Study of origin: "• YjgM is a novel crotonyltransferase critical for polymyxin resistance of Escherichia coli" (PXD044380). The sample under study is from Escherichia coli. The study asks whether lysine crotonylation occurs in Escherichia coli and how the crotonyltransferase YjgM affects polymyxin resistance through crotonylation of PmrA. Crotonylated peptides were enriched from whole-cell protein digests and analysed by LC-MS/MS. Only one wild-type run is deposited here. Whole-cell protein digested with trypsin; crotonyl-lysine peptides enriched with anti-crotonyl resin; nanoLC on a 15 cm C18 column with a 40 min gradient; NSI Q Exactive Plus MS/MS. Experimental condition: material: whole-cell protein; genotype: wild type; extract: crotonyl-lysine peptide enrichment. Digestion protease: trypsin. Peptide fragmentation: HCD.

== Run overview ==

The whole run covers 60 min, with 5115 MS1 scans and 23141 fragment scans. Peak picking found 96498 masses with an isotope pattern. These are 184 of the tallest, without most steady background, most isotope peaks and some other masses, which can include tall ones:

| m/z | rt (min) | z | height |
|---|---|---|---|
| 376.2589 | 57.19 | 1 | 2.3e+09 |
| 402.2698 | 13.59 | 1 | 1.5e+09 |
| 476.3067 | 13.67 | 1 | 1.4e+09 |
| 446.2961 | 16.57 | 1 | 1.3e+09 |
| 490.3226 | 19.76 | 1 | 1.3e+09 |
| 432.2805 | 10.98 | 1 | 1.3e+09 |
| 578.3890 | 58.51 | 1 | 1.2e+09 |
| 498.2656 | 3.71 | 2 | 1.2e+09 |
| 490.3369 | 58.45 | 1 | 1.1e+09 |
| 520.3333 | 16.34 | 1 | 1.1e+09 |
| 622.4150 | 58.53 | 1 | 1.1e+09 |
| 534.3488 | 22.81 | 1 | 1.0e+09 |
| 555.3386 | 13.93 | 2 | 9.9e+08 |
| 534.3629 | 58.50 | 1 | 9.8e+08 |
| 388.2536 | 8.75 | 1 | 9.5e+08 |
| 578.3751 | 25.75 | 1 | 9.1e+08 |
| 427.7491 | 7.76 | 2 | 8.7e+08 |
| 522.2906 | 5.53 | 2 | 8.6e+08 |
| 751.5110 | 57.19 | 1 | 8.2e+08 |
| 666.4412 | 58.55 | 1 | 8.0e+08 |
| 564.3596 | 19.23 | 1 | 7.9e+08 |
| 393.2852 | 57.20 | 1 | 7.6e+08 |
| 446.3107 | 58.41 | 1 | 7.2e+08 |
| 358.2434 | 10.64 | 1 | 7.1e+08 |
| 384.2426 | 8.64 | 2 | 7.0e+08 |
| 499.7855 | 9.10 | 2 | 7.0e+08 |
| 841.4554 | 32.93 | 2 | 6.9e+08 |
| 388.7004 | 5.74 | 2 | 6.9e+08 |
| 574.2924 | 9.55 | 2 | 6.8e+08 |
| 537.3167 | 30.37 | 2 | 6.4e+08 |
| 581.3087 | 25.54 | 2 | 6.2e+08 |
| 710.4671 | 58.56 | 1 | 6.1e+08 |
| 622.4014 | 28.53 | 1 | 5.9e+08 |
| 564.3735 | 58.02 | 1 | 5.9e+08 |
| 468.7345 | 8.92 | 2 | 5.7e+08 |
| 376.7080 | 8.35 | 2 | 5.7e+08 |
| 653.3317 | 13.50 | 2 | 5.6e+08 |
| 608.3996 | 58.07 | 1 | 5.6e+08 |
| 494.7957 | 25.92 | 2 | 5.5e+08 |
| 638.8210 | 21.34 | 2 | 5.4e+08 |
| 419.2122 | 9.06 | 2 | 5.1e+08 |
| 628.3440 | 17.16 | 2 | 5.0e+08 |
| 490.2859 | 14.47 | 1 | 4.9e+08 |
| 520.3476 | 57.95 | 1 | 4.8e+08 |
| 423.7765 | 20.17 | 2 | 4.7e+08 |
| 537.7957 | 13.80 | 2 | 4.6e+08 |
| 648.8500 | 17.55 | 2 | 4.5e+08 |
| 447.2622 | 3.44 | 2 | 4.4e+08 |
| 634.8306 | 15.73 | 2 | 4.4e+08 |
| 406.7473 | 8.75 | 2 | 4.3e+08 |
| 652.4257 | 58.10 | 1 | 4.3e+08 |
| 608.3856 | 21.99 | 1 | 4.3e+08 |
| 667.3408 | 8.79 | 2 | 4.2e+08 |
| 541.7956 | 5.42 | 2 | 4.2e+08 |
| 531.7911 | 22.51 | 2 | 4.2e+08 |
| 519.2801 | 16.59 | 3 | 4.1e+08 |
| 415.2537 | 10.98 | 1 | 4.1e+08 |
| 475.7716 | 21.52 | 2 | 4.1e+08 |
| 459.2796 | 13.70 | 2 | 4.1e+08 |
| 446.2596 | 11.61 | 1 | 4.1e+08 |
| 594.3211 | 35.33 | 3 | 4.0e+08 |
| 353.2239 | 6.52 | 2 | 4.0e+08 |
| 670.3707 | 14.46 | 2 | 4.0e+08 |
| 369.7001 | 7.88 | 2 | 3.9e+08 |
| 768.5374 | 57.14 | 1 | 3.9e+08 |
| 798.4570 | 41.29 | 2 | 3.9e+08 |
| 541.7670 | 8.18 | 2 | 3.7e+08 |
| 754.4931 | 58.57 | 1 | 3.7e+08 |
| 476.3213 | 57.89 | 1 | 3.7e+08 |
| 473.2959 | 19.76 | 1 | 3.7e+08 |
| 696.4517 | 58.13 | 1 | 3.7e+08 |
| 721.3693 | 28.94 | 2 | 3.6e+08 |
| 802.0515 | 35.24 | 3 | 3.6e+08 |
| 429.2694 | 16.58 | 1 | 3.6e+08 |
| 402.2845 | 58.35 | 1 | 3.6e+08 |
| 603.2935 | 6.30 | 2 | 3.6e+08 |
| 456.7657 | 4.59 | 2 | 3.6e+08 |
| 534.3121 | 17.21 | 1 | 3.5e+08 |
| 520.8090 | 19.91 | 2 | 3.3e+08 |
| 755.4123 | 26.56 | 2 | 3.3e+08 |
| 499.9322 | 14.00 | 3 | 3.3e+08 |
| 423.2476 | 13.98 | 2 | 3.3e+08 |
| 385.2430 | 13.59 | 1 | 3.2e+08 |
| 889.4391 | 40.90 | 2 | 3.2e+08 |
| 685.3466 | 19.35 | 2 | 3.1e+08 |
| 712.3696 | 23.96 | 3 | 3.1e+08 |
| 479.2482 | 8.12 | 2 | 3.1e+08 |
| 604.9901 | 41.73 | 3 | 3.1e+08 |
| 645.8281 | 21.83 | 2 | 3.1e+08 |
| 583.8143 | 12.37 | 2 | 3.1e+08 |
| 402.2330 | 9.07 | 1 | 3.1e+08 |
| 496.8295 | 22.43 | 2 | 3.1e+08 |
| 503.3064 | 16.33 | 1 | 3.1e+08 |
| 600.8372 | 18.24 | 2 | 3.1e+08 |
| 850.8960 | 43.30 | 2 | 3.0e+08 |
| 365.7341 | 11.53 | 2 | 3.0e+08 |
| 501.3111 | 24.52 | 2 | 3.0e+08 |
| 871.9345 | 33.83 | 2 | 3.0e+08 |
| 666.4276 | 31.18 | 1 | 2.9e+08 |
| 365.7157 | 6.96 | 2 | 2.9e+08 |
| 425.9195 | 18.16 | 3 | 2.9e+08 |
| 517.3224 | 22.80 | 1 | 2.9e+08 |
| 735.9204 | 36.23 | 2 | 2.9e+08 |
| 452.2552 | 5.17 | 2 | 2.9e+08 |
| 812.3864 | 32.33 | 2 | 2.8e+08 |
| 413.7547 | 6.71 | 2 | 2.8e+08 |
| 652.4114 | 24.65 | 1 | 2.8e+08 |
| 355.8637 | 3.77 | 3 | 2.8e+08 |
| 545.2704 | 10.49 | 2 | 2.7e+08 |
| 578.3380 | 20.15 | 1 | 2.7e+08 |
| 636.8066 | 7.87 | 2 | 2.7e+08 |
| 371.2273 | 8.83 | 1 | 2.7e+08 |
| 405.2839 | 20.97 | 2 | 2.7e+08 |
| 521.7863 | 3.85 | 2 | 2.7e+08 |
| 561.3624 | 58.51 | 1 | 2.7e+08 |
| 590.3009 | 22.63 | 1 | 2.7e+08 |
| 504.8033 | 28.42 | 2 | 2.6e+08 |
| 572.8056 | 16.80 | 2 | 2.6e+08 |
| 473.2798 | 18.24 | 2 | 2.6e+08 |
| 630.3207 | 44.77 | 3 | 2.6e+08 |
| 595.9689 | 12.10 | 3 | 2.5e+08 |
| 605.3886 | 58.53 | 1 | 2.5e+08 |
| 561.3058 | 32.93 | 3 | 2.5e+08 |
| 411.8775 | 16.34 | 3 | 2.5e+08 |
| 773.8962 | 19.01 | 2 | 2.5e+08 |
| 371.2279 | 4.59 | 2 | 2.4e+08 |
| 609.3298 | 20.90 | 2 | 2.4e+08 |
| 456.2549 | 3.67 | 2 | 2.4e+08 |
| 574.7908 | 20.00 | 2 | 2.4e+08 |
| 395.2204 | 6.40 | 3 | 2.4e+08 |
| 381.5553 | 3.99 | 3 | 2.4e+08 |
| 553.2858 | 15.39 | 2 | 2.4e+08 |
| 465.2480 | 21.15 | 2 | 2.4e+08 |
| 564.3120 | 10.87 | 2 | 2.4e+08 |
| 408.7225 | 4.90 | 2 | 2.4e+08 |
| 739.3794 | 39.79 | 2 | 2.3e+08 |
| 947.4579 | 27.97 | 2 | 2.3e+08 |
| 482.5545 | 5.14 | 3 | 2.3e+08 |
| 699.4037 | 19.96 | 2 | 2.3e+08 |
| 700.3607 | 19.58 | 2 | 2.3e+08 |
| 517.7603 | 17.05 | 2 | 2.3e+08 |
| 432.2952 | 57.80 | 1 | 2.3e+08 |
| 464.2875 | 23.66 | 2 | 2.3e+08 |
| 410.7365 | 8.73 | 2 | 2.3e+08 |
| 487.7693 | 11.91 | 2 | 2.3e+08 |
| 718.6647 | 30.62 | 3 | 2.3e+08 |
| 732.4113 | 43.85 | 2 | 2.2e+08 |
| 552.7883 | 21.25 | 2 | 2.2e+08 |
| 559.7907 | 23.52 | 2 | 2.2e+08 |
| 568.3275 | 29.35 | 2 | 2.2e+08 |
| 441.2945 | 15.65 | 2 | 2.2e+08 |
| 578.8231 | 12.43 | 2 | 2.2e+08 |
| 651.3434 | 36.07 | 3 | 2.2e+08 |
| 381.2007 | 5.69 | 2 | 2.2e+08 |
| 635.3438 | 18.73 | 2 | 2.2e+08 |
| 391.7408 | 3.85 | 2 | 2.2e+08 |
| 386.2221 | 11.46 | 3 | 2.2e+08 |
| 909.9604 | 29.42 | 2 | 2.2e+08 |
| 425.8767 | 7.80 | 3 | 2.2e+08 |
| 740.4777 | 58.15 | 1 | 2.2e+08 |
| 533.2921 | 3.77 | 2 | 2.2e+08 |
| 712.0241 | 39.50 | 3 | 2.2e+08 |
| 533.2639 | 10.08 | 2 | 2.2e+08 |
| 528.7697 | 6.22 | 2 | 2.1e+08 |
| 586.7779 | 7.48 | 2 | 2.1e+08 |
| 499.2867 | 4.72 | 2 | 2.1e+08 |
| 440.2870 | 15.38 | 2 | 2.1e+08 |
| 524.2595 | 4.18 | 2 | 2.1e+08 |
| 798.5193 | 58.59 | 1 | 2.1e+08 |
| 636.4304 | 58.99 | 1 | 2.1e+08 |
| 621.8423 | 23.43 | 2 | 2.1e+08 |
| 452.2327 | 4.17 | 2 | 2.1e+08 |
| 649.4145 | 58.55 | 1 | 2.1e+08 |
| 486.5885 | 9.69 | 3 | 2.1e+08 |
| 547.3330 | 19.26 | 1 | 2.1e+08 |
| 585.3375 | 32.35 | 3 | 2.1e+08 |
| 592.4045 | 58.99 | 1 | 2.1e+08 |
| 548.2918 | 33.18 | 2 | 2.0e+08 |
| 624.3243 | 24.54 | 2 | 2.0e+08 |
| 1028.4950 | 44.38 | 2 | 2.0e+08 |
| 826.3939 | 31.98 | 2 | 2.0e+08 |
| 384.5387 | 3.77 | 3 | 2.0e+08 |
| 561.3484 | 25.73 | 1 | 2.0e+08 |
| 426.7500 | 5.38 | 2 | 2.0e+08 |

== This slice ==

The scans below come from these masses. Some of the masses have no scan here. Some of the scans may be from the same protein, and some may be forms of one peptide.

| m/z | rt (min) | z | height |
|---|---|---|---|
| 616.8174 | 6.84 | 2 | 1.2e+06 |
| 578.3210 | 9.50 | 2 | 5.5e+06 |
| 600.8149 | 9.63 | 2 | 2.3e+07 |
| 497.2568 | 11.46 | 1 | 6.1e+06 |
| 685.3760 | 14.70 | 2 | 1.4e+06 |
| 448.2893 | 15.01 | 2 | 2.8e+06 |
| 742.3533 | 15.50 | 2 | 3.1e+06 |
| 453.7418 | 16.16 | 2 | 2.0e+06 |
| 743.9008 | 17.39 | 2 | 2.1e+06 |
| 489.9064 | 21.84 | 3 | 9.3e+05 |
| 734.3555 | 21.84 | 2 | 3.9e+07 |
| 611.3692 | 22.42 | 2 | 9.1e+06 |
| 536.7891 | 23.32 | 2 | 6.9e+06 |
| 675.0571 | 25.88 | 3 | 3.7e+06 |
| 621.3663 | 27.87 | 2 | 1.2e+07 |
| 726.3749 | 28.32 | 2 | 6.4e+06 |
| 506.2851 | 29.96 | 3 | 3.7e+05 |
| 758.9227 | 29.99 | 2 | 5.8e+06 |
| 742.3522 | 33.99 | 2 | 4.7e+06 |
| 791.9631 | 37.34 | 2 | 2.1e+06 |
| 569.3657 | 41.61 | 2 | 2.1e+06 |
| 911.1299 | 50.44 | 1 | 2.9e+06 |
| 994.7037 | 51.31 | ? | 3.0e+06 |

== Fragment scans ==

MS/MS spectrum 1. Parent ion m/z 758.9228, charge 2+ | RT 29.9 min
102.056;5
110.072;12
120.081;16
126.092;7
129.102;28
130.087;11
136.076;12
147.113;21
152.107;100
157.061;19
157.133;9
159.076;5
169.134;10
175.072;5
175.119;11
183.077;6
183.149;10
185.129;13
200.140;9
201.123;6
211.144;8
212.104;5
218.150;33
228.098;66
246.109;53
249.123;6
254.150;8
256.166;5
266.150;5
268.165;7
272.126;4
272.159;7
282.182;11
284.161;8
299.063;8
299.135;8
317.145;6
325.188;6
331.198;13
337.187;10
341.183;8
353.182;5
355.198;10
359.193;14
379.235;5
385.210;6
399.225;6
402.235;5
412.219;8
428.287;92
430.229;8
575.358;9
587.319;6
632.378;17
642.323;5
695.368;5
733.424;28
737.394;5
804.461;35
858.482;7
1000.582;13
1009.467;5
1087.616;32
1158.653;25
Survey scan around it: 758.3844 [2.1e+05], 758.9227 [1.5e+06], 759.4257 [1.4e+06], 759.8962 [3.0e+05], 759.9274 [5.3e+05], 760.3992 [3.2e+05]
Ions assigned: 147.113 y1 | 218.150 y2 | 428.287 y4 | 575.358 y5 | 632.378 y6 | 733.424 y7 | 804.461 y8 | 1000.582 y9 | 1087.616 y10 | 1158.653 y11 | 175.072 b2 | 246.109 b3 | 359.193 b4 | 430.229 b5 | 129.102 y1-H2O | 130.087 y1-NH3 | 200.140 y2-H2O | 201.123 y2-NH3 | 157.061 b2-H2O | 228.098 b3-H2O | 341.183 b4-H2O | 412.219 b5-H2O | 695.368 b7-H2O | 331.198 a4 | 402.235 a5 | 157.133 int. AL-CO | 159.076 int. SA | 183.149 int. PI-CO | 185.129 int. AL | 211.144 int. PI | 254.150 int. SAL-H2O | 256.166 int. ALA | 266.150 int. SK[Crotonyl]-H2O | 268.165 int. K[Crotonyl]A | 272.159 int. SAL | 282.182 int. PIA | 284.161 int. SK[Crotonyl] | 337.187 int. ASK[Crotonyl]-H2O | 355.198 int. ASK[Crotonyl] | 120.081 imm F
Candidate sequences:
* SSALASK[Crotonyl]ATGFPIAK	0.99

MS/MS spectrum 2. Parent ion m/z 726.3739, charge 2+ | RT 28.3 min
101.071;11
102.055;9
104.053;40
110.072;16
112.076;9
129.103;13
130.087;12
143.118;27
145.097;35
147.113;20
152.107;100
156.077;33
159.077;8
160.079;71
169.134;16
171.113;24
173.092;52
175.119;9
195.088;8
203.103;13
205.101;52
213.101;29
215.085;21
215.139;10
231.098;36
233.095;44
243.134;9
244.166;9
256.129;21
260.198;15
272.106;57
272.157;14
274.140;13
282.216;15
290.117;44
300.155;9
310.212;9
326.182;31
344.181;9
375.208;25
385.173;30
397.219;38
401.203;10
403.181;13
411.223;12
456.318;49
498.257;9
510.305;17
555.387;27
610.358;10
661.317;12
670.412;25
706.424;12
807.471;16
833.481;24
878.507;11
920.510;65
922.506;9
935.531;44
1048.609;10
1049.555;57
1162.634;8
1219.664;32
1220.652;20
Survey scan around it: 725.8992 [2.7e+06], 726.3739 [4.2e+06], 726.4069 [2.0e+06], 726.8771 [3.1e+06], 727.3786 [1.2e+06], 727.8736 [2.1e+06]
Ions assigned: 147.113 y1 | 260.198 y2 | 456.318 y3 | 555.387 y4 | 670.412 y5 | 833.481 y6 | 920.510 y7 | 1049.555 y8 | 1162.634 y9 | 1219.664 y10 | 233.095 b2 | 290.117 b3 | 129.103 y1-H2O | 130.087 y1-NH3 | 215.085 b2-H2O | 272.106 b3-H2O | 205.101 a2 | 300.155 int. GLE | 401.203 int. TGLE | 411.223 int. DVK[Crotonyl] | 102.055 imm E | 104.053 imm M
Candidate sequences:
* MTGLESYDVK[Crotonyl]IK	0.99

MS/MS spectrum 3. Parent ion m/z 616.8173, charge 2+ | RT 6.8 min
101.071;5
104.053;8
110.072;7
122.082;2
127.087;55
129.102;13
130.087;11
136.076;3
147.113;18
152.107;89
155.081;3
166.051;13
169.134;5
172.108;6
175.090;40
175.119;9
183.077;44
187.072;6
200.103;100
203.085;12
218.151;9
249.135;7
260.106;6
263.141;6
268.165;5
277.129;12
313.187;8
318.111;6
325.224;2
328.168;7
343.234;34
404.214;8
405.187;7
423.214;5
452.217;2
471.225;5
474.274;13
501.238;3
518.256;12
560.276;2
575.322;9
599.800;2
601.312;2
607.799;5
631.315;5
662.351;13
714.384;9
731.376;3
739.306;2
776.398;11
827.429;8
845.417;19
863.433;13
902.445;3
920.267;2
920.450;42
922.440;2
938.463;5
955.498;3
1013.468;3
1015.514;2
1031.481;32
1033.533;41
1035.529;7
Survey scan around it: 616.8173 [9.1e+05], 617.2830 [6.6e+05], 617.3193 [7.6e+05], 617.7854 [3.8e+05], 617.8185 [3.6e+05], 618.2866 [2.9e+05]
Ions assigned: 147.113 y1 | 343.234 y2 | 474.274 y3 | 575.322 y4 | 662.351 y5 | 776.398 y6 | 863.433 y7 | 920.450 y8 | 1033.533 y9 | 200.103 b2 | 313.187 b3 | 129.102 y1-H2O | 130.087 y1-NH3 | 325.224 y2-H2O | 845.417 y7-H2O | 423.214 y7-H2O²⁺ | 902.445 y8-H2O | 452.217 y8-NH3²⁺ | 183.077 b2-NH3 | 172.108 a2 | 328.168 int. MK[Crotonyl] | 101.071 imm Q | 104.053 imm M
Candidate sequences:
* AQLGSNSTMK[Crotonyl]K	0.99

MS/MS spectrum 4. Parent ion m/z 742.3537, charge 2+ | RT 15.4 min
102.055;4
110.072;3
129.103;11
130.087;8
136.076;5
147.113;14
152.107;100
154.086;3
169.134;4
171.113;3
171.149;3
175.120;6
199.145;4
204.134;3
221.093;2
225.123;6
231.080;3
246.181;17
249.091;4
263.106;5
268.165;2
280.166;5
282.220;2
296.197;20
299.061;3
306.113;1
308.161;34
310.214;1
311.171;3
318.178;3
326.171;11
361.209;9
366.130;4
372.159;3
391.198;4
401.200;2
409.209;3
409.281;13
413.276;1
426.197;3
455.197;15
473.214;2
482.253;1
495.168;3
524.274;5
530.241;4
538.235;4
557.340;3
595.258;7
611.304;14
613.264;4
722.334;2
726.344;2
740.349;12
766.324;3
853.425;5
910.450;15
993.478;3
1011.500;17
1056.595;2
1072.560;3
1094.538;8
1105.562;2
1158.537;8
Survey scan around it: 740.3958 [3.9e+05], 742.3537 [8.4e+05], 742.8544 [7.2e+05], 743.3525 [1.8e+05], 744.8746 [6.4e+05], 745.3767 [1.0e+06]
Ions assigned: 147.113 y1 | 246.181 y2 | 361.209 y3 | 524.274 y4 | 611.304 y5 | 740.349 y6 | 853.425 y7 | 910.450 y8 | 1011.500 y9 | 1158.537 y10 | 326.171 b2 | 129.103 y1-H2O | 130.087 y1-NH3 | 722.334 y6-H2O | 1094.538 y10-CH4SO | 308.161 b2-H2O | 409.209 b3-CH4SO | 455.197 b3-H2O | 613.264 b5-H2O | 726.344 b6-H2O | 102.055 a1 | 171.113 int. GL | 231.080 int. M[Oxidation]T-H2O | 249.091 int. M[Oxidation]T | 306.113 int. M[Oxidation]TG | 366.130 int. SYD | 401.200 int. TGLE | 136.076 imm Y
Candidate sequences:
* EK[Crotonyl]M[Oxidation]TGLESYDVK	0.99

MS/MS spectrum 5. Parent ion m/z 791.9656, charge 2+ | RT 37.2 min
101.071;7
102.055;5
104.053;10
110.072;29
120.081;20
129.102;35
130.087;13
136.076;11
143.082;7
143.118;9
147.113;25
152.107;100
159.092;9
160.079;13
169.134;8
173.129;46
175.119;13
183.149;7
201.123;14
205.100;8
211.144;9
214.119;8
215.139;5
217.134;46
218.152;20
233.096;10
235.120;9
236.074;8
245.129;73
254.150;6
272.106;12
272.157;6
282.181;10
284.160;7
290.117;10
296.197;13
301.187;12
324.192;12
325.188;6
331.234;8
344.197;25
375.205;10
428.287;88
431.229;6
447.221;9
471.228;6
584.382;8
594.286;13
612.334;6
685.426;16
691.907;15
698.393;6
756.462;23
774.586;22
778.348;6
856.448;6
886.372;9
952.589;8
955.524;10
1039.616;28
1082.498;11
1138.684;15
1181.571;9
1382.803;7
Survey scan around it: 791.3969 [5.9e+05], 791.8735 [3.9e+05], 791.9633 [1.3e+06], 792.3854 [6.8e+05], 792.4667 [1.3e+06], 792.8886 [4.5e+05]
Ions assigned: 147.113 y1 | 218.152 y2 | 331.234 y3 | 428.287 y4 | 584.382 y6 | 685.426 y7 | 756.462 y8 | 952.589 y9 | 1039.616 y10 | 1138.684 y11 | 1382.803 y13 | 691.907 y13²⁺ | 201.123 b2 | 129.102 y1-H2O | 130.087 y1-NH3 | 173.129 a2 | 254.150 int. GVP | 282.181 int. PLA | 344.197 int. VPF | 431.229 int. PFVS | 698.393 int. PFVSK[Crotonyl]A | 120.081 imm F
Candidate sequences:
* TVPFVSK[Crotonyl]ATGVPLAK	0.99

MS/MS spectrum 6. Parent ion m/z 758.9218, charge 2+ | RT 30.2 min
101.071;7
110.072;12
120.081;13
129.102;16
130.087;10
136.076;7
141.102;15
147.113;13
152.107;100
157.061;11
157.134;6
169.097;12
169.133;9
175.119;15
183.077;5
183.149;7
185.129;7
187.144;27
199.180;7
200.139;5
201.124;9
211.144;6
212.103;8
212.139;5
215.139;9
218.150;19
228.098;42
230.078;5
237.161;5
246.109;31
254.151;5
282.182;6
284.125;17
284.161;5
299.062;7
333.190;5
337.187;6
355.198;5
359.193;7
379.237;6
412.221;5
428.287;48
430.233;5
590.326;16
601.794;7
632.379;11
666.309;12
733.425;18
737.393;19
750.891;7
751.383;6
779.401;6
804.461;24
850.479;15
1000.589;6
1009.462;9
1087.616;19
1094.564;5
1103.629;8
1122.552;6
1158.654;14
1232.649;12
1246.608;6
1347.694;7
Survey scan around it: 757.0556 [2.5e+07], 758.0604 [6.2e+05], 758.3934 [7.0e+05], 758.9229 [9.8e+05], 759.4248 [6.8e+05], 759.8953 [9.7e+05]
Same precursor as scan 1 and at about the same time. Shared peaks include that scan's y2, y4, y6, y7, y8, y9, y10 and y11.
Ions assigned: 147.113 y1 | 218.150 y2 | 428.287 y4 | 632.379 y6 | 733.425 y7 | 804.461 y8 | 1000.589 y9 | 1087.616 y10 | 1158.654 y11 | 246.109 b3 | 359.193 b4 | 430.233 b5 | 129.102 y1-H2O | 130.087 y1-NH3 | 200.139 y2-H2O | 201.124 y2-NH3 | 157.061 b2-H2O | 228.098 b3-H2O | 412.221 b5-H2O | 282.182 int. PIA | 337.187 int. ASK[Crotonyl]-H2O | 355.198 int. ASK[Crotonyl] | 120.081 imm F
Candidate sequences:
* SSALASK[Crotonyl]ATGFPIAK	0.99

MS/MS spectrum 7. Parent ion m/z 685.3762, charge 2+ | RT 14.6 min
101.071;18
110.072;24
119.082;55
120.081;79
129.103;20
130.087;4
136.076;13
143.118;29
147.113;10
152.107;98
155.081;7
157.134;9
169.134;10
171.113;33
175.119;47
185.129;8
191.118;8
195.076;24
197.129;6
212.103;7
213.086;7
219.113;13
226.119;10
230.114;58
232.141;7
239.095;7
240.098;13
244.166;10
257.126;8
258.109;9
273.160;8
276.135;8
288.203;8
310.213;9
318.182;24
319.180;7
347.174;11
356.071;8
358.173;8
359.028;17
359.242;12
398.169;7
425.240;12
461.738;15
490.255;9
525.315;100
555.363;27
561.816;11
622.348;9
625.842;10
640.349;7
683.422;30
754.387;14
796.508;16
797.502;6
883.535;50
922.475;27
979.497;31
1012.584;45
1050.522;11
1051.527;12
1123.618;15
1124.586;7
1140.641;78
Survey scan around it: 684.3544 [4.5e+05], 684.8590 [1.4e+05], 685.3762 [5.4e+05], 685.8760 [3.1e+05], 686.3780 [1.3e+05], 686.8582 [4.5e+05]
Ions assigned: 175.119 y1 | 288.203 y2 | 359.242 y3 | 555.363 y4 | 683.422 y5 | 796.508 y6 | 883.535 y7 | 1012.584 y8 | 1140.641 y9 | 230.114 b2 | 358.173 b3 | 1123.618 y9-NH3 | 561.816 y9-H2O²⁺ | 625.842 y10-H2O²⁺ | 212.103 b2-H2O | 213.086 b2-NH3 | 101.071 imm Q
Candidate sequences:
* TQQESLQK[Crotonyl]ALR	0.99

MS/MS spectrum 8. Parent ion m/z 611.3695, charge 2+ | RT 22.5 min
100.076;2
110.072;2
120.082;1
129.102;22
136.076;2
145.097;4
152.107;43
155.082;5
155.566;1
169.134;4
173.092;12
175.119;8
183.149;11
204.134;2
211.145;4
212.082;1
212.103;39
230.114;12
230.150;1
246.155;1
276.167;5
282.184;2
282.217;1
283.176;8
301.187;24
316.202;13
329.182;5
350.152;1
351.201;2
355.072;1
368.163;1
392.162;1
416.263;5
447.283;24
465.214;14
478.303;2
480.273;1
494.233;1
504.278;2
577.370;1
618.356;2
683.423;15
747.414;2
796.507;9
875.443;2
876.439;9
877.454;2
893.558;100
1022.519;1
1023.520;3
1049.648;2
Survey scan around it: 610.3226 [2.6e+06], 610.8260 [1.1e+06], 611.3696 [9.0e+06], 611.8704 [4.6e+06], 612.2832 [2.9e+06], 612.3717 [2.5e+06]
Ions assigned: 175.119 y1 | 246.155 y2 | 416.263 y4 | 683.423 y6 | 796.507 y7 | 893.558 y8 | 447.283 y8²⁺ | 1049.648 y10 | 173.092 b2 | 230.114 b3 | 329.182 b4 | 155.082 b2-H2O | 212.103 b3-H2O | 145.097 a2 | 301.187 a4 | 183.149 int. PL-CO | 211.145 int. PL | 282.184 int. PLA | 478.303 int. PLAK[Crotonyl] | 577.370 int. PLAK[Crotonyl]V
Candidate sequences:
* ATGVPLAK[Crotonyl]VAAR	0.99

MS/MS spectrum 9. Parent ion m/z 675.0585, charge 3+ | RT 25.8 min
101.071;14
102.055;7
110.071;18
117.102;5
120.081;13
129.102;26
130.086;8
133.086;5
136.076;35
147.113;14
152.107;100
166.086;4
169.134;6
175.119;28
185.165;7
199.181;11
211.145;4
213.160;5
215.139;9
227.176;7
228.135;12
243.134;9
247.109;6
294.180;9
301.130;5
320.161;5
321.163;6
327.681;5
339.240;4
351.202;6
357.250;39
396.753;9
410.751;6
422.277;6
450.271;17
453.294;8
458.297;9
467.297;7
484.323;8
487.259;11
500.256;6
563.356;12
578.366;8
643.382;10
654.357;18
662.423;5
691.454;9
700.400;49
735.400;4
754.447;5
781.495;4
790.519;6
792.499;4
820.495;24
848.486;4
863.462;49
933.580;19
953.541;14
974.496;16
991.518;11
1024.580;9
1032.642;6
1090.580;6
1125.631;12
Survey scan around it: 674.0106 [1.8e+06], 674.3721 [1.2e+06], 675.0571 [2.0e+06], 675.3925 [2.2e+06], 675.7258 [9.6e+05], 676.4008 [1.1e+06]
Ions assigned: 147.113 y1 | 357.250 y3 | 458.297 y4 | 643.382 y6 | 700.400 y7 | 863.462 y8 | 991.518 y9 | 1090.580 y10 | 243.134 b2 | 820.495 b7 | 410.751 b7²⁺ | 933.580 b8 | 467.297 b8²⁺ | 1032.642 b9 | 129.102 y1-H2O | 130.086 y1-NH3 | 339.240 y3-H2O | 974.496 y9-NH3 | 487.259 y9-H2O²⁺ | 450.271 b4-H2O | 215.139 a2 | 792.499 a7 | 185.165 int. VI-CO | 211.145 int. PL | 213.160 int. VI | 228.135 int. VQ | 294.180 int. PK[Crotonyl] | 351.202 int. PK[Crotonyl]G | 422.277 int. KPK[Crotonyl] | 563.356 int. PK[Crotonyl]GVI | 662.423 int. PK[Crotonyl]GVIV | 101.071 imm Q | 102.055 imm E | 136.076 imm Y
Candidate sequences:
* IEKPK[Crotonyl]GVIVQYGGQTPLK	0.65
* IEK[Crotonyl]PKGVIVQYGGQTPLK	0.30
The peaks do not settle the modification site.

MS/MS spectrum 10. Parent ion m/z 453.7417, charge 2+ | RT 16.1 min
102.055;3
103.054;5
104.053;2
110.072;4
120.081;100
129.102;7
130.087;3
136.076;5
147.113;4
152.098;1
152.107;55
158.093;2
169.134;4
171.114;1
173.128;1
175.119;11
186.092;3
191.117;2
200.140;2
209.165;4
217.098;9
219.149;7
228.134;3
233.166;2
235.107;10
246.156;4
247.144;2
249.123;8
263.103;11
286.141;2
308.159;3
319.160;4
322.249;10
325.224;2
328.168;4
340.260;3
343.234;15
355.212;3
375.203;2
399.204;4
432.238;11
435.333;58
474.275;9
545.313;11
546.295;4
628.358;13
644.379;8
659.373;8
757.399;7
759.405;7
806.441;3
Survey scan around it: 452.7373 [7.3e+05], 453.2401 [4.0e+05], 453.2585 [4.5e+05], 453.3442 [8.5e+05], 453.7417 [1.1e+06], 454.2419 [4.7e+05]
Ions assigned: 147.113 y1 | 343.234 y2 | 474.275 y3 | 545.313 y4 | 644.379 y5 | 759.405 y6 | 263.103 b2 | 129.102 y1-H2O | 130.087 y1-NH3 | 325.224 y2-H2O | 235.107 a2 | 286.141 int. DVA | 399.204 int. AMK[Crotonyl] | 104.053 imm M | 120.081 imm F
Candidate sequences:
* FDVAMK[Crotonyl]K	0.99

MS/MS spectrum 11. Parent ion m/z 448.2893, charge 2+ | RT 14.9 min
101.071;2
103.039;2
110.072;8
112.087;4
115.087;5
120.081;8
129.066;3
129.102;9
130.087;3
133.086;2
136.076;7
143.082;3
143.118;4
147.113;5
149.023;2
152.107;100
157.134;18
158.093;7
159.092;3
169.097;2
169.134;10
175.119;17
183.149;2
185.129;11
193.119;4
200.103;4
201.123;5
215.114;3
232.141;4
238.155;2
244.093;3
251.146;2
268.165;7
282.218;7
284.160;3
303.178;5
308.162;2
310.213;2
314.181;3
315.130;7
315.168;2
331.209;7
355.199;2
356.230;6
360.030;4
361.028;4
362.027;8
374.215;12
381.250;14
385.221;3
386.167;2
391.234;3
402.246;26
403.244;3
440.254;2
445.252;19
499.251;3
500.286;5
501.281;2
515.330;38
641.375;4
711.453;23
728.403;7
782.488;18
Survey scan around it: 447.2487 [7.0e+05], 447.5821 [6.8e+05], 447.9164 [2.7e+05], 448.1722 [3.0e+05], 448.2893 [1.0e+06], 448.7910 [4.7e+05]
Ions assigned: 175.119 y1 | 331.209 y3 | 402.246 y4 | 515.330 y5 | 711.453 y6 | 356.230 y6²⁺ | 782.488 y7 | 185.129 b2 | 381.250 b3 | 158.093 y1-NH3 | 314.181 y3-NH3 | 385.221 y4-NH3 | 157.134 a2 | 112.087 imm R-NH3
Candidate sequences:
* LAK[Crotonyl]LAGVR	0.99

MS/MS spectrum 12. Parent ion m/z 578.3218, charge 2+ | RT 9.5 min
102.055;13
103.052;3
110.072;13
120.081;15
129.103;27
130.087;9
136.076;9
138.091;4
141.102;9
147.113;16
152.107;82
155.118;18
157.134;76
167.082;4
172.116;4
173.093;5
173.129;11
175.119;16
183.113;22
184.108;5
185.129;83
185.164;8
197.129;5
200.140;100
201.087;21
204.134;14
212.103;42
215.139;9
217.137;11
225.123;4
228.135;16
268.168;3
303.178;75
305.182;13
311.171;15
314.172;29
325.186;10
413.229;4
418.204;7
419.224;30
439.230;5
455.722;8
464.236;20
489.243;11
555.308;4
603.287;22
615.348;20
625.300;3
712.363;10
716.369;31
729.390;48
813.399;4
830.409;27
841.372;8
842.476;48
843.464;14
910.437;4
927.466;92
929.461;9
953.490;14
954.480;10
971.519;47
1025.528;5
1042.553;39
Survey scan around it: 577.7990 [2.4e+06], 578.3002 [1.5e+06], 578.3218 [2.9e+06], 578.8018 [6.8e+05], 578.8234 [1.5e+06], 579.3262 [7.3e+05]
Ions assigned: 147.113 y1 | 204.134 y2 | 305.182 y3 | 419.224 y4 | 615.348 y5 | 729.390 y6 | 842.476 y7 | 971.519 y8 | 1042.553 y9 | 185.129 b2 | 314.172 b3 | 129.103 y1-H2O | 130.087 y1-NH3 | 712.363 y6-NH3 | 413.229 y7-NH3²⁺ | 1025.528 y9-NH3 | 157.134 a2 | 102.055 imm E
Candidate sequences:
* IAELNK[Crotonyl]NTGK	0.99

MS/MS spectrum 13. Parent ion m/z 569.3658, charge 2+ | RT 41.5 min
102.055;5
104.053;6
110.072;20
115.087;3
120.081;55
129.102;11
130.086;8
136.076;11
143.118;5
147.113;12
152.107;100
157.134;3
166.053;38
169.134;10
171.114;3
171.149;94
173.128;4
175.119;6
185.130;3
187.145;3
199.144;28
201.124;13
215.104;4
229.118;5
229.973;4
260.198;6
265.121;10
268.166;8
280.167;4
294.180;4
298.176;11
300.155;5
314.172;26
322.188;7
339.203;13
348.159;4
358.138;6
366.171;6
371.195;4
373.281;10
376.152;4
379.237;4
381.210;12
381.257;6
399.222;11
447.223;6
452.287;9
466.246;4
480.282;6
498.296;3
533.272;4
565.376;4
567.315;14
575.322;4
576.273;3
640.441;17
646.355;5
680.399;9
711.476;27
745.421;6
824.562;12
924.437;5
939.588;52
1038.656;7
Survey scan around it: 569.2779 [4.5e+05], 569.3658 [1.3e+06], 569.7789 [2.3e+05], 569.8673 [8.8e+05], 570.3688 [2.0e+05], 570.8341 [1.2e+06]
Ions assigned: 147.113 y1 | 260.198 y2 | 373.281 y3 | 640.441 y5 | 711.476 y6 | 824.562 y7 | 939.588 y8 | 1038.656 y9 | 199.144 b2 | 314.172 b3 | 498.296 b5 | 129.102 y1-H2O | 130.086 y1-NH3 | 480.282 b5-H2O | 171.149 a2 | 300.155 int. DLA | 339.203 int. AAK[Crotonyl] | 371.195 int. DLAA | 399.222 int. VDLA | 452.287 int. LAAK[Crotonyl]
Candidate sequences:
* VVDLAAK[Crotonyl]LLK	0.99

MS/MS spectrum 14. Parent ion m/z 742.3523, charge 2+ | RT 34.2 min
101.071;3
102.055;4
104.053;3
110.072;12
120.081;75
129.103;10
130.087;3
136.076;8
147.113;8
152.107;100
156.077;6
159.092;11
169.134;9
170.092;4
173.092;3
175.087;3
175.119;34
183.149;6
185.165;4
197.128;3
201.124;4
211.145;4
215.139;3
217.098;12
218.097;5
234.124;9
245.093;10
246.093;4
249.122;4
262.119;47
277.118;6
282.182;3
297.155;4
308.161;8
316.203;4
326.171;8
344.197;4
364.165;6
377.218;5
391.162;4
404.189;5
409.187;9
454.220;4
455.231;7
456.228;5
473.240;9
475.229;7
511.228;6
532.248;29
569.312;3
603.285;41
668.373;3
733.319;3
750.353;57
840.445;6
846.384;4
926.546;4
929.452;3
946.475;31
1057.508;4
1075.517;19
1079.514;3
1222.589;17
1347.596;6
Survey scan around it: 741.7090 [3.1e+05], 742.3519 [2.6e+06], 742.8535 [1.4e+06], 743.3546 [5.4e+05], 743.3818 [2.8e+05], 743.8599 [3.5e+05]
Ions assigned: 175.119 y1 | 404.189 y3 | 475.229 y4 | 532.248 y5 | 603.285 y6 | 750.353 y7 | 946.475 y8 | 1075.517 y9 | 1222.589 y10 | 262.119 b2 | 409.187 b3 | 929.452 y8-NH3 | 1057.508 y9-H2O | 245.093 b2-NH3 | 234.124 a2 | 249.122 int. FE-CO | 277.118 int. FE | 308.161 int. EK[Crotonyl]-H2O | 316.203 int. K[Crotonyl]F-CO | 326.171 int. EK[Crotonyl] | 344.197 int. K[Crotonyl]F | 391.162 int. NFE | 455.231 int. FEK[Crotonyl]-H2O | 473.240 int. FEK[Crotonyl] | 102.055 imm E | 120.081 imm F
Candidate sequences:
* FNFEK[Crotonyl]FAGANDR	0.99

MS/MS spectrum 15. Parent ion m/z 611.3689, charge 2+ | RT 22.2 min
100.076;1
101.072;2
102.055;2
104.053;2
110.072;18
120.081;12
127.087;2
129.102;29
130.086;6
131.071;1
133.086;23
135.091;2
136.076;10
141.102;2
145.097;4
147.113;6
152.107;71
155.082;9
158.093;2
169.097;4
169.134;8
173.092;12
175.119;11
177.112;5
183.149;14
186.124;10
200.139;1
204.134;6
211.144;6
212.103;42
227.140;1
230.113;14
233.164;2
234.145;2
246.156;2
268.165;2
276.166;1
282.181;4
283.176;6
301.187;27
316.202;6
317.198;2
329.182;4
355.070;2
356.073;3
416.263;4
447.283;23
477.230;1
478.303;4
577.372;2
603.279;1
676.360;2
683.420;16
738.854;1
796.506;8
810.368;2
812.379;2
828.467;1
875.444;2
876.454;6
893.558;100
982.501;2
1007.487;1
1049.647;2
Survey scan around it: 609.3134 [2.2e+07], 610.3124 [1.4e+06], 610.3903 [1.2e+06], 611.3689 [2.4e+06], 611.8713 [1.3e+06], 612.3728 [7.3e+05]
Same precursor as scan 8 and at about the same time. Recurring here: that scan's y1, y2, y4, y6, y7, y8, y8²⁺ and y10.
Ions assigned: 175.119 y1 | 246.156 y2 | 416.263 y4 | 683.420 y6 | 796.506 y7 | 893.558 y8 | 447.283 y8²⁺ | 1049.647 y10 | 173.092 b2 | 230.113 b3 | 329.182 b4 | 158.093 y1-NH3 | 155.082 b2-H2O | 212.103 b3-H2O | 145.097 a2 | 301.187 a4 | 183.149 int. PL-CO | 211.144 int. PL | 268.165 int. AK[Crotonyl] | 282.181 int. PLA | 478.303 int. PLAK[Crotonyl] | 577.372 int. PLAK[Crotonyl]V
Candidate sequences:
* ATGVPLAK[Crotonyl]VAAR	0.99

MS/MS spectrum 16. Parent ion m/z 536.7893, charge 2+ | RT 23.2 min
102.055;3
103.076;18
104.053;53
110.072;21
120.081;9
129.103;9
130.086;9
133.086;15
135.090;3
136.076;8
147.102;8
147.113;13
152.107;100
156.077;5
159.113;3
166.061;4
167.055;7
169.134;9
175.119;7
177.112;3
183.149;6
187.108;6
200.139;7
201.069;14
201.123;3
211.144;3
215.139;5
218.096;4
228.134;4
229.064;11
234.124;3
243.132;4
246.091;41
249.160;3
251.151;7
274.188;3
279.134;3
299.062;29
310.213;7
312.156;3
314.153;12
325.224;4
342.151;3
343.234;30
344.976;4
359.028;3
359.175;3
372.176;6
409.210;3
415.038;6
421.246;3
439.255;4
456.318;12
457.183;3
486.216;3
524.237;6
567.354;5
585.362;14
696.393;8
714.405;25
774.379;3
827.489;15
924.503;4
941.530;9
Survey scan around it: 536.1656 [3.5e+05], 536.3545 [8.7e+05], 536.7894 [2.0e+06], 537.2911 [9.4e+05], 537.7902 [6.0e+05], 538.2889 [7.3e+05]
Ions assigned: 147.113 y1 | 343.234 y2 | 456.318 y3 | 585.362 y4 | 714.405 y5 | 827.489 y6 | 941.530 y7 | 246.091 b2 | 359.175 b3 | 129.103 y1-H2O | 130.086 y1-NH3 | 325.224 y2-H2O | 567.354 y4-H2O | 696.393 y5-H2O | 924.503 y7-NH3 | 229.064 b2-NH3 | 342.151 b3-NH3 | 218.096 a2 | 372.176 int. IEE | 421.246 int. ELK[Crotonyl]-H2O | 439.255 int. ELK[Crotonyl] | 486.216 int. NIEE | 102.055 imm E | 104.053 imm M
Candidate sequences:
* MNIEELK[Crotonyl]K	0.99

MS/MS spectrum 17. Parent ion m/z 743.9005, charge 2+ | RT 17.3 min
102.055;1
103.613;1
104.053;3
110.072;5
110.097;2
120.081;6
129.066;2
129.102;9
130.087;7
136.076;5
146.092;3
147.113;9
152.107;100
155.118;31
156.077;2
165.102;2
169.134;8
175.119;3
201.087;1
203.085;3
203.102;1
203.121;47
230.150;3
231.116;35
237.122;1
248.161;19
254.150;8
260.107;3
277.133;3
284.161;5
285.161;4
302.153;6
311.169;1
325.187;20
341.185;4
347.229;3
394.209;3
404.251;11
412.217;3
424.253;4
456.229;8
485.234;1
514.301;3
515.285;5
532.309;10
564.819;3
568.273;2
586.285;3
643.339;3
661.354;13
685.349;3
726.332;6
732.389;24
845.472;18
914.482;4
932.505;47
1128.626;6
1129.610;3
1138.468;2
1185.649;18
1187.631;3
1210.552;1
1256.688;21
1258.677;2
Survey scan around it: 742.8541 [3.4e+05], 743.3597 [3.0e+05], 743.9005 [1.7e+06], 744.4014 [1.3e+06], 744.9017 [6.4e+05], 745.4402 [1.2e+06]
Ions assigned: 147.113 y1 | 248.161 y2 | 347.229 y3 | 404.251 y4 | 532.309 y5 | 661.354 y6 | 732.389 y7 | 845.472 y8 | 932.505 y9 | 1128.626 y10 | 564.819 y10²⁺ | 1185.649 y11 | 1256.688 y12 | 231.116 b2 | 302.153 b3 | 129.102 y1-H2O | 130.087 y1-NH3 | 230.150 y2-H2O | 514.301 y5-H2O | 515.285 y5-NH3 | 643.339 y6-H2O | 203.121 a2 | 129.066 int. AG | 201.087 int. AE | 203.085 int. MA | 254.150 int. GK[Crotonyl] | 260.107 int. MAG | 284.161 int. K[Crotonyl]S | 325.187 int. AGK[Crotonyl] | 412.217 int. AGK[Crotonyl]S | 456.229 int. MAGK[Crotonyl] | 102.055 imm E | 104.053 imm M
Candidate sequences:
* VMAGK[Crotonyl]SLAEQGVTK	0.99

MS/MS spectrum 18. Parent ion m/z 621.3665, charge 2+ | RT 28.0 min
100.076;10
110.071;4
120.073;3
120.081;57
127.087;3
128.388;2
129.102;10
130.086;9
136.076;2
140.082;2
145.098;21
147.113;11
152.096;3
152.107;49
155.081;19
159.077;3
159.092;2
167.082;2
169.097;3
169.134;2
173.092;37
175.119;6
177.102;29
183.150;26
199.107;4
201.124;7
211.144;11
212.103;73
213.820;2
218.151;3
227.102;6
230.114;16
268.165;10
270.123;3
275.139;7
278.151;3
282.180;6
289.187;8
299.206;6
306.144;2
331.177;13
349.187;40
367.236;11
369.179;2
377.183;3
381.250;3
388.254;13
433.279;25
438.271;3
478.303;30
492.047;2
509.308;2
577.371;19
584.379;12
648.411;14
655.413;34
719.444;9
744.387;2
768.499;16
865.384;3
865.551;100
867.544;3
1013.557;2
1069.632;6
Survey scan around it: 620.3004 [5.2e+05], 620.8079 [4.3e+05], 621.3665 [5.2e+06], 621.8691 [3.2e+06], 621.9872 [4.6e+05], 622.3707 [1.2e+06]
Ions assigned: 147.113 y1 | 218.151 y2 | 289.187 y3 | 388.254 y4 | 584.379 y5 | 655.413 y6 | 768.499 y7 | 865.551 y8 | 433.279 y8²⁺ | 1069.632 y10 | 173.092 b2 | 230.114 b3 | 377.183 b4 | 129.102 y1-H2O | 130.086 y1-NH3 | 201.124 y2-NH3 | 155.081 b2-H2O | 212.103 b3-H2O | 145.098 a2 | 349.187 a4 | 159.077 int. TG | 183.150 int. PI-CO | 211.144 int. PI | 268.165 int. AK[Crotonyl] | 282.180 int. PIA | 306.144 int. TGF | 367.236 int. AK[Crotonyl]V | 381.250 int. IAK[Crotonyl] | 438.271 int. AK[Crotonyl]VA | 478.303 int. PIAK[Crotonyl] | 577.371 int. PIAK[Crotonyl]V | 648.411 int. PIAK[Crotonyl]VA | 120.081 imm F
Candidate sequences:
* ATGFPIAK[Crotonyl]VAAK	0.99

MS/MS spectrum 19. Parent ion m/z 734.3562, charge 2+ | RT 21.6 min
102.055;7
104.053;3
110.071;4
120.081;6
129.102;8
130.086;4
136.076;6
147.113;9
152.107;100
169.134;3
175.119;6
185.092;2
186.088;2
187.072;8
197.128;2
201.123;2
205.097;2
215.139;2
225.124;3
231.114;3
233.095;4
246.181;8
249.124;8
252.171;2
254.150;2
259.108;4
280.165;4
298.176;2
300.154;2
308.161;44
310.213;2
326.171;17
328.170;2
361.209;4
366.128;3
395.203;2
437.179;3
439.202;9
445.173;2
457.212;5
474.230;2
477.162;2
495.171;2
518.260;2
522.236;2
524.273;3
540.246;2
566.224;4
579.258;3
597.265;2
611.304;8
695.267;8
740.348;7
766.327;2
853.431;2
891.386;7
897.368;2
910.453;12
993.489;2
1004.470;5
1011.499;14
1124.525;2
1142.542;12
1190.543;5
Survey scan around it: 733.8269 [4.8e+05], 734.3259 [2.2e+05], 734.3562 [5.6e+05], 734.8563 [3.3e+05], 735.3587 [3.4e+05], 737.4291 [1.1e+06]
Relative to scan 4, this peptide measures about 16.00 Da lighter. Recurring here: that scan's y2, y3, y4, y5, y6, y7, y8 and y9. Shifted by that mass: scan 4's y10 to 1142.542.
Ions assigned: 147.113 y1 | 246.181 y2 | 361.209 y3 | 524.273 y4 | 611.304 y5 | 740.348 y6 | 853.431 y7 | 910.453 y8 | 1011.499 y9 | 1142.542 y10 | 326.171 b2 | 457.212 b3 | 129.102 y1-H2O | 130.086 y1-NH3 | 993.489 y9-H2O | 1124.525 y10-H2O | 308.161 b2-H2O | 439.202 b3-H2O | 540.246 b4-H2O | 597.265 b5-H2O | 102.055 a1 | 298.176 a2 | 233.095 int. MT | 300.154 int. GLE | 328.170 int. K[Crotonyl]M | 366.128 int. SYD | 495.171 int. ESYD | 104.053 imm M | 136.076 imm Y
Candidate sequences:
* EK[Crotonyl]MTGLESYDVK	0.99

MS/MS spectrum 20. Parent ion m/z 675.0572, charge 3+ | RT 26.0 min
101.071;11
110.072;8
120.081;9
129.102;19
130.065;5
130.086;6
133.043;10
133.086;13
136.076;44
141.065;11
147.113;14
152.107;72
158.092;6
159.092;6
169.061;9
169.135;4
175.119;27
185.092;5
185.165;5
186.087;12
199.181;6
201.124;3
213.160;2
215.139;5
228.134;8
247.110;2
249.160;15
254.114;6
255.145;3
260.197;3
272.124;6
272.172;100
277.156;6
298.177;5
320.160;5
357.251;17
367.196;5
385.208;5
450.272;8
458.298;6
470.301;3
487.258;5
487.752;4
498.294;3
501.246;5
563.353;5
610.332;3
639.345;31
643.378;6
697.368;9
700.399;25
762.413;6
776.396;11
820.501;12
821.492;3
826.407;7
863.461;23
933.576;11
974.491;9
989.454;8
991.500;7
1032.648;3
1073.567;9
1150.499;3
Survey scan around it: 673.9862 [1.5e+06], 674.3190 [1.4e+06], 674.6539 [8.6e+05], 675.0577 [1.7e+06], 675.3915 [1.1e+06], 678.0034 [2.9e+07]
Ions assigned: 147.113 y1 | 260.197 y2 | 357.251 y3 | 458.298 y4 | 643.378 y6 | 700.399 y7 | 863.461 y8 | 820.501 b7 | 933.576 b8 | 1032.648 b9 | 129.102 y1-H2O | 130.086 y1-NH3 | 974.491 y9-NH3 | 487.258 y9-H2O²⁺ | 487.752 y9-NH3²⁺ | 1073.567 y10-NH3 | 450.272 b4-H2O | 215.139 a2 | 563.353 int. PK[Crotonyl]GVI | 101.071 imm Q | 136.076 imm Y
Candidate sequences:
* IEKPK[Crotonyl]GVIVQYGGQTPLK	0.65
* IEK[Crotonyl]PKGVIVQYGGQTPLK	0.30
The peaks do not settle the modification site.

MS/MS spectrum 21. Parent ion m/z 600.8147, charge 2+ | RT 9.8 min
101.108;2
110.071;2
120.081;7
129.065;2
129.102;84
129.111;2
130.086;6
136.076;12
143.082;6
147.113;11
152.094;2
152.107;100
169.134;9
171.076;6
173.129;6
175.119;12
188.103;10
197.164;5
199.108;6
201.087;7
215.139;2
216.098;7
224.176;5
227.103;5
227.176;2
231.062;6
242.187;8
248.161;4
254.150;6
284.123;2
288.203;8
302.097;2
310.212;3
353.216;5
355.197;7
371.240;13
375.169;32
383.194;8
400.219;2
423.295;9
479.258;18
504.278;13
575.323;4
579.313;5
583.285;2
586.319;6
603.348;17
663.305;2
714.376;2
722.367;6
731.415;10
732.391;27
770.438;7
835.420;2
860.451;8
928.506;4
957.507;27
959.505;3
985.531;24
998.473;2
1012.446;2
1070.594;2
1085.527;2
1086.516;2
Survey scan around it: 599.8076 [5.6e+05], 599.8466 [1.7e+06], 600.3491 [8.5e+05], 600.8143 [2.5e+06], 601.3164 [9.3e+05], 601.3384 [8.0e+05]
Ions assigned: 175.119 y1 | 288.203 y2 | 504.278 y4 | 603.348 y5 | 732.391 y6 | 928.506 y7 | 985.531 y8 | 216.098 b2 | 400.219 y3-NH3 | 586.319 y5-NH3 | 714.376 y6-H2O | 188.103 a2 | 355.197 int. TGK[Crotonyl] | 383.194 int. GK[Crotonyl]E
Candidate sequences:
* NTGK[Crotonyl]EVSEIR	0.99

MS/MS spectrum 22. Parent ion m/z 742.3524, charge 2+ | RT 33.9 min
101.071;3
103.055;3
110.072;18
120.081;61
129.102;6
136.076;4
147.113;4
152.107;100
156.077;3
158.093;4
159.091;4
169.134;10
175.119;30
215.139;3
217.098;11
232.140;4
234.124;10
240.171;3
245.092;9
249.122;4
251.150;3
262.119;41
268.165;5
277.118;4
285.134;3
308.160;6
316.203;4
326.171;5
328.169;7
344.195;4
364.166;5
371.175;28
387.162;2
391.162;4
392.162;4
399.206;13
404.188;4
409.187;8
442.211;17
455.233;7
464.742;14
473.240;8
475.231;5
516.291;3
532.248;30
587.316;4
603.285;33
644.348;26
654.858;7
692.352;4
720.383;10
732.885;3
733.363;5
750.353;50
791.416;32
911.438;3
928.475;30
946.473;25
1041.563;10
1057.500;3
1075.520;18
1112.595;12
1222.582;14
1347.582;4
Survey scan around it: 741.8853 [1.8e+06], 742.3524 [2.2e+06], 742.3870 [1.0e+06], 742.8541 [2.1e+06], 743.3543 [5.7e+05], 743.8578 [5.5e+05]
Same precursor as scan 14 and at about the same time. Shared peaks include that scan's y3, y4, y5, y6, y7, y8, y9 and y10.
Ions assigned: 175.119 y1 | 404.188 y3 | 475.231 y4 | 532.248 y5 | 603.285 y6 | 750.353 y7 | 946.473 y8 | 1075.520 y9 | 1222.582 y10 | 262.119 b2 | 409.187 b3 | 158.093 y1-NH3 | 387.162 y3-NH3 | 1057.500 y9-H2O | 245.092 b2-NH3 | 392.162 b3-NH3 | 234.124 a2 | 249.122 int. FE-CO | 277.118 int. FE | 308.160 int. EK[Crotonyl]-H2O | 316.203 int. K[Crotonyl]F-CO | 326.171 int. EK[Crotonyl] | 344.195 int. K[Crotonyl]F | 391.162 int. NFE | 473.240 int. FEK[Crotonyl] | 120.081 imm F
Candidate sequences:
* FNFEK[Crotonyl]FAGANDR	0.99

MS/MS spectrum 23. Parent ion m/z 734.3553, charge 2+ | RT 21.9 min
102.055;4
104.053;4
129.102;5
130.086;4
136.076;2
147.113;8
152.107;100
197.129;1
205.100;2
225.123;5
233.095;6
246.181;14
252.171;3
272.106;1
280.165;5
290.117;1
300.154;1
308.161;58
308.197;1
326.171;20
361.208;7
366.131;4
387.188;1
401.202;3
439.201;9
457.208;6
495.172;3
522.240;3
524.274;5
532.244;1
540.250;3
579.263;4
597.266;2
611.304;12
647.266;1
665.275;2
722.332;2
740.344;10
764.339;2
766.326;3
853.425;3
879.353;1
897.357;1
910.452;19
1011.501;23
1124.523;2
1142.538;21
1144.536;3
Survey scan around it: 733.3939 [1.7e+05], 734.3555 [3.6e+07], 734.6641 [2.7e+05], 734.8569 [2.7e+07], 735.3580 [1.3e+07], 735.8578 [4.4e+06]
Same precursor as scan 19 and at about the same time. The peaks in common include scan 19's y3, y4, y5, y6, y7, y8, y9 and y10.
Ions assigned: 147.113 y1 | 246.181 y2 | 361.208 y3 | 524.274 y4 | 611.304 y5 | 740.344 y6 | 853.425 y7 | 910.452 y8 | 1011.501 y9 | 1142.538 y10 | 326.171 b2 | 457.208 b3 | 129.102 y1-H2O | 130.086 y1-NH3 | 722.332 y6-H2O | 1124.523 y10-H2O | 308.161 b2-H2O | 439.201 b3-H2O | 540.250 b4-H2O | 597.266 b5-H2O | 102.055 a1 | 205.100 int. MT-CO | 233.095 int. MT | 272.106 int. MTG-H2O | 290.117 int. MTG | 300.154 int. GLE | 366.131 int. SYD | 387.188 int. GLES | 401.202 int. TGLE | 495.172 int. ESYD | 104.053 imm M | 136.076 imm Y
Candidate sequences:
* EK[Crotonyl]MTGLESYDVK	0.99

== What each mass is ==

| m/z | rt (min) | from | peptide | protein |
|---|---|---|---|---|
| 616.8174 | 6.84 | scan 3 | AQLGSNSTMK[Crotonyl]K | carB |
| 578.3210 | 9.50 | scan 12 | IAELNK[Crotonyl]NTGK | gnsA |
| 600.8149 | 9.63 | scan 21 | NTGK[Crotonyl]EVSEIR | gnsA |
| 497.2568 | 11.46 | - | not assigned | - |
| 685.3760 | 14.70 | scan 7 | TQQESLQK[Crotonyl]ALR | carB |
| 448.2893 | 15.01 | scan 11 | LAK[Crotonyl]LAGVR | carB |
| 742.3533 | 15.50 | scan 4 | EK[Crotonyl]M[Oxidation]TGLESYDVK | gnsA (or a close relative) |
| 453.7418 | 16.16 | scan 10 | FDVAMK[Crotonyl]K | carB |
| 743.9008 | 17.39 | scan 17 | VMAGK[Crotonyl]SLAEQGVTK | carB |
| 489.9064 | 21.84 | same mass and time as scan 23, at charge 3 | EK[Crotonyl]MTGLESYDVK | gnsA (or a close relative) |
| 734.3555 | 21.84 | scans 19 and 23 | EK[Crotonyl]MTGLESYDVK | gnsA (or a close relative) |
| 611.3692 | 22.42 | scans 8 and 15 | ATGVPLAK[Crotonyl]VAAR | carB |
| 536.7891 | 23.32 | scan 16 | MNIEELK[Crotonyl]K | gnsA |
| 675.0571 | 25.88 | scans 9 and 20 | IEKPK[Crotonyl]GVIVQYGGQTPLK (site uncertain) | carB |
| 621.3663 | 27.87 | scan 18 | ATGFPIAK[Crotonyl]VAAK | carB |
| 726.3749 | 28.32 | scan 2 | MTGLESYDVK[Crotonyl]IK | gnsA |
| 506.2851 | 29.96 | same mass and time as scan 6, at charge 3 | SSALASK[Crotonyl]ATGFPIAK | carB |
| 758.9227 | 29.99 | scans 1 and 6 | SSALASK[Crotonyl]ATGFPIAK | carB |
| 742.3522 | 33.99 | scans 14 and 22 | FNFEK[Crotonyl]FAGANDR | carB |
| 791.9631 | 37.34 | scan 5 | TVPFVSK[Crotonyl]ATGVPLAK | carB |
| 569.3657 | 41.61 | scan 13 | VVDLAAK[Crotonyl]LLK | carB |
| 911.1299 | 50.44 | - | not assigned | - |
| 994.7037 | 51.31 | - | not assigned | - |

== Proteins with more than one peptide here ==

- Scans 1, 3, 5, 6, 7, 8, 9, 10, 11, 13, 14, 15, 17, 18, 20 and 22: 12 peptides of Carbamoyl phosphate synthase large chain (carB, P63737). These scans cover residues 132-138, 307-325, 362-373, 390-400, 502-509, 632-649, 849-881, 931-941 and 957-966 of its 1073 residues.
- Scans 2, 4, 12, 16, 19, 21 and 23: 5 peptides of Protein GnsA (gnsA, P0AC92). These scans cover residues 1-8, 22-37 and 42-55 of its 57 residues. 1 of the peptides could also come from a close relative.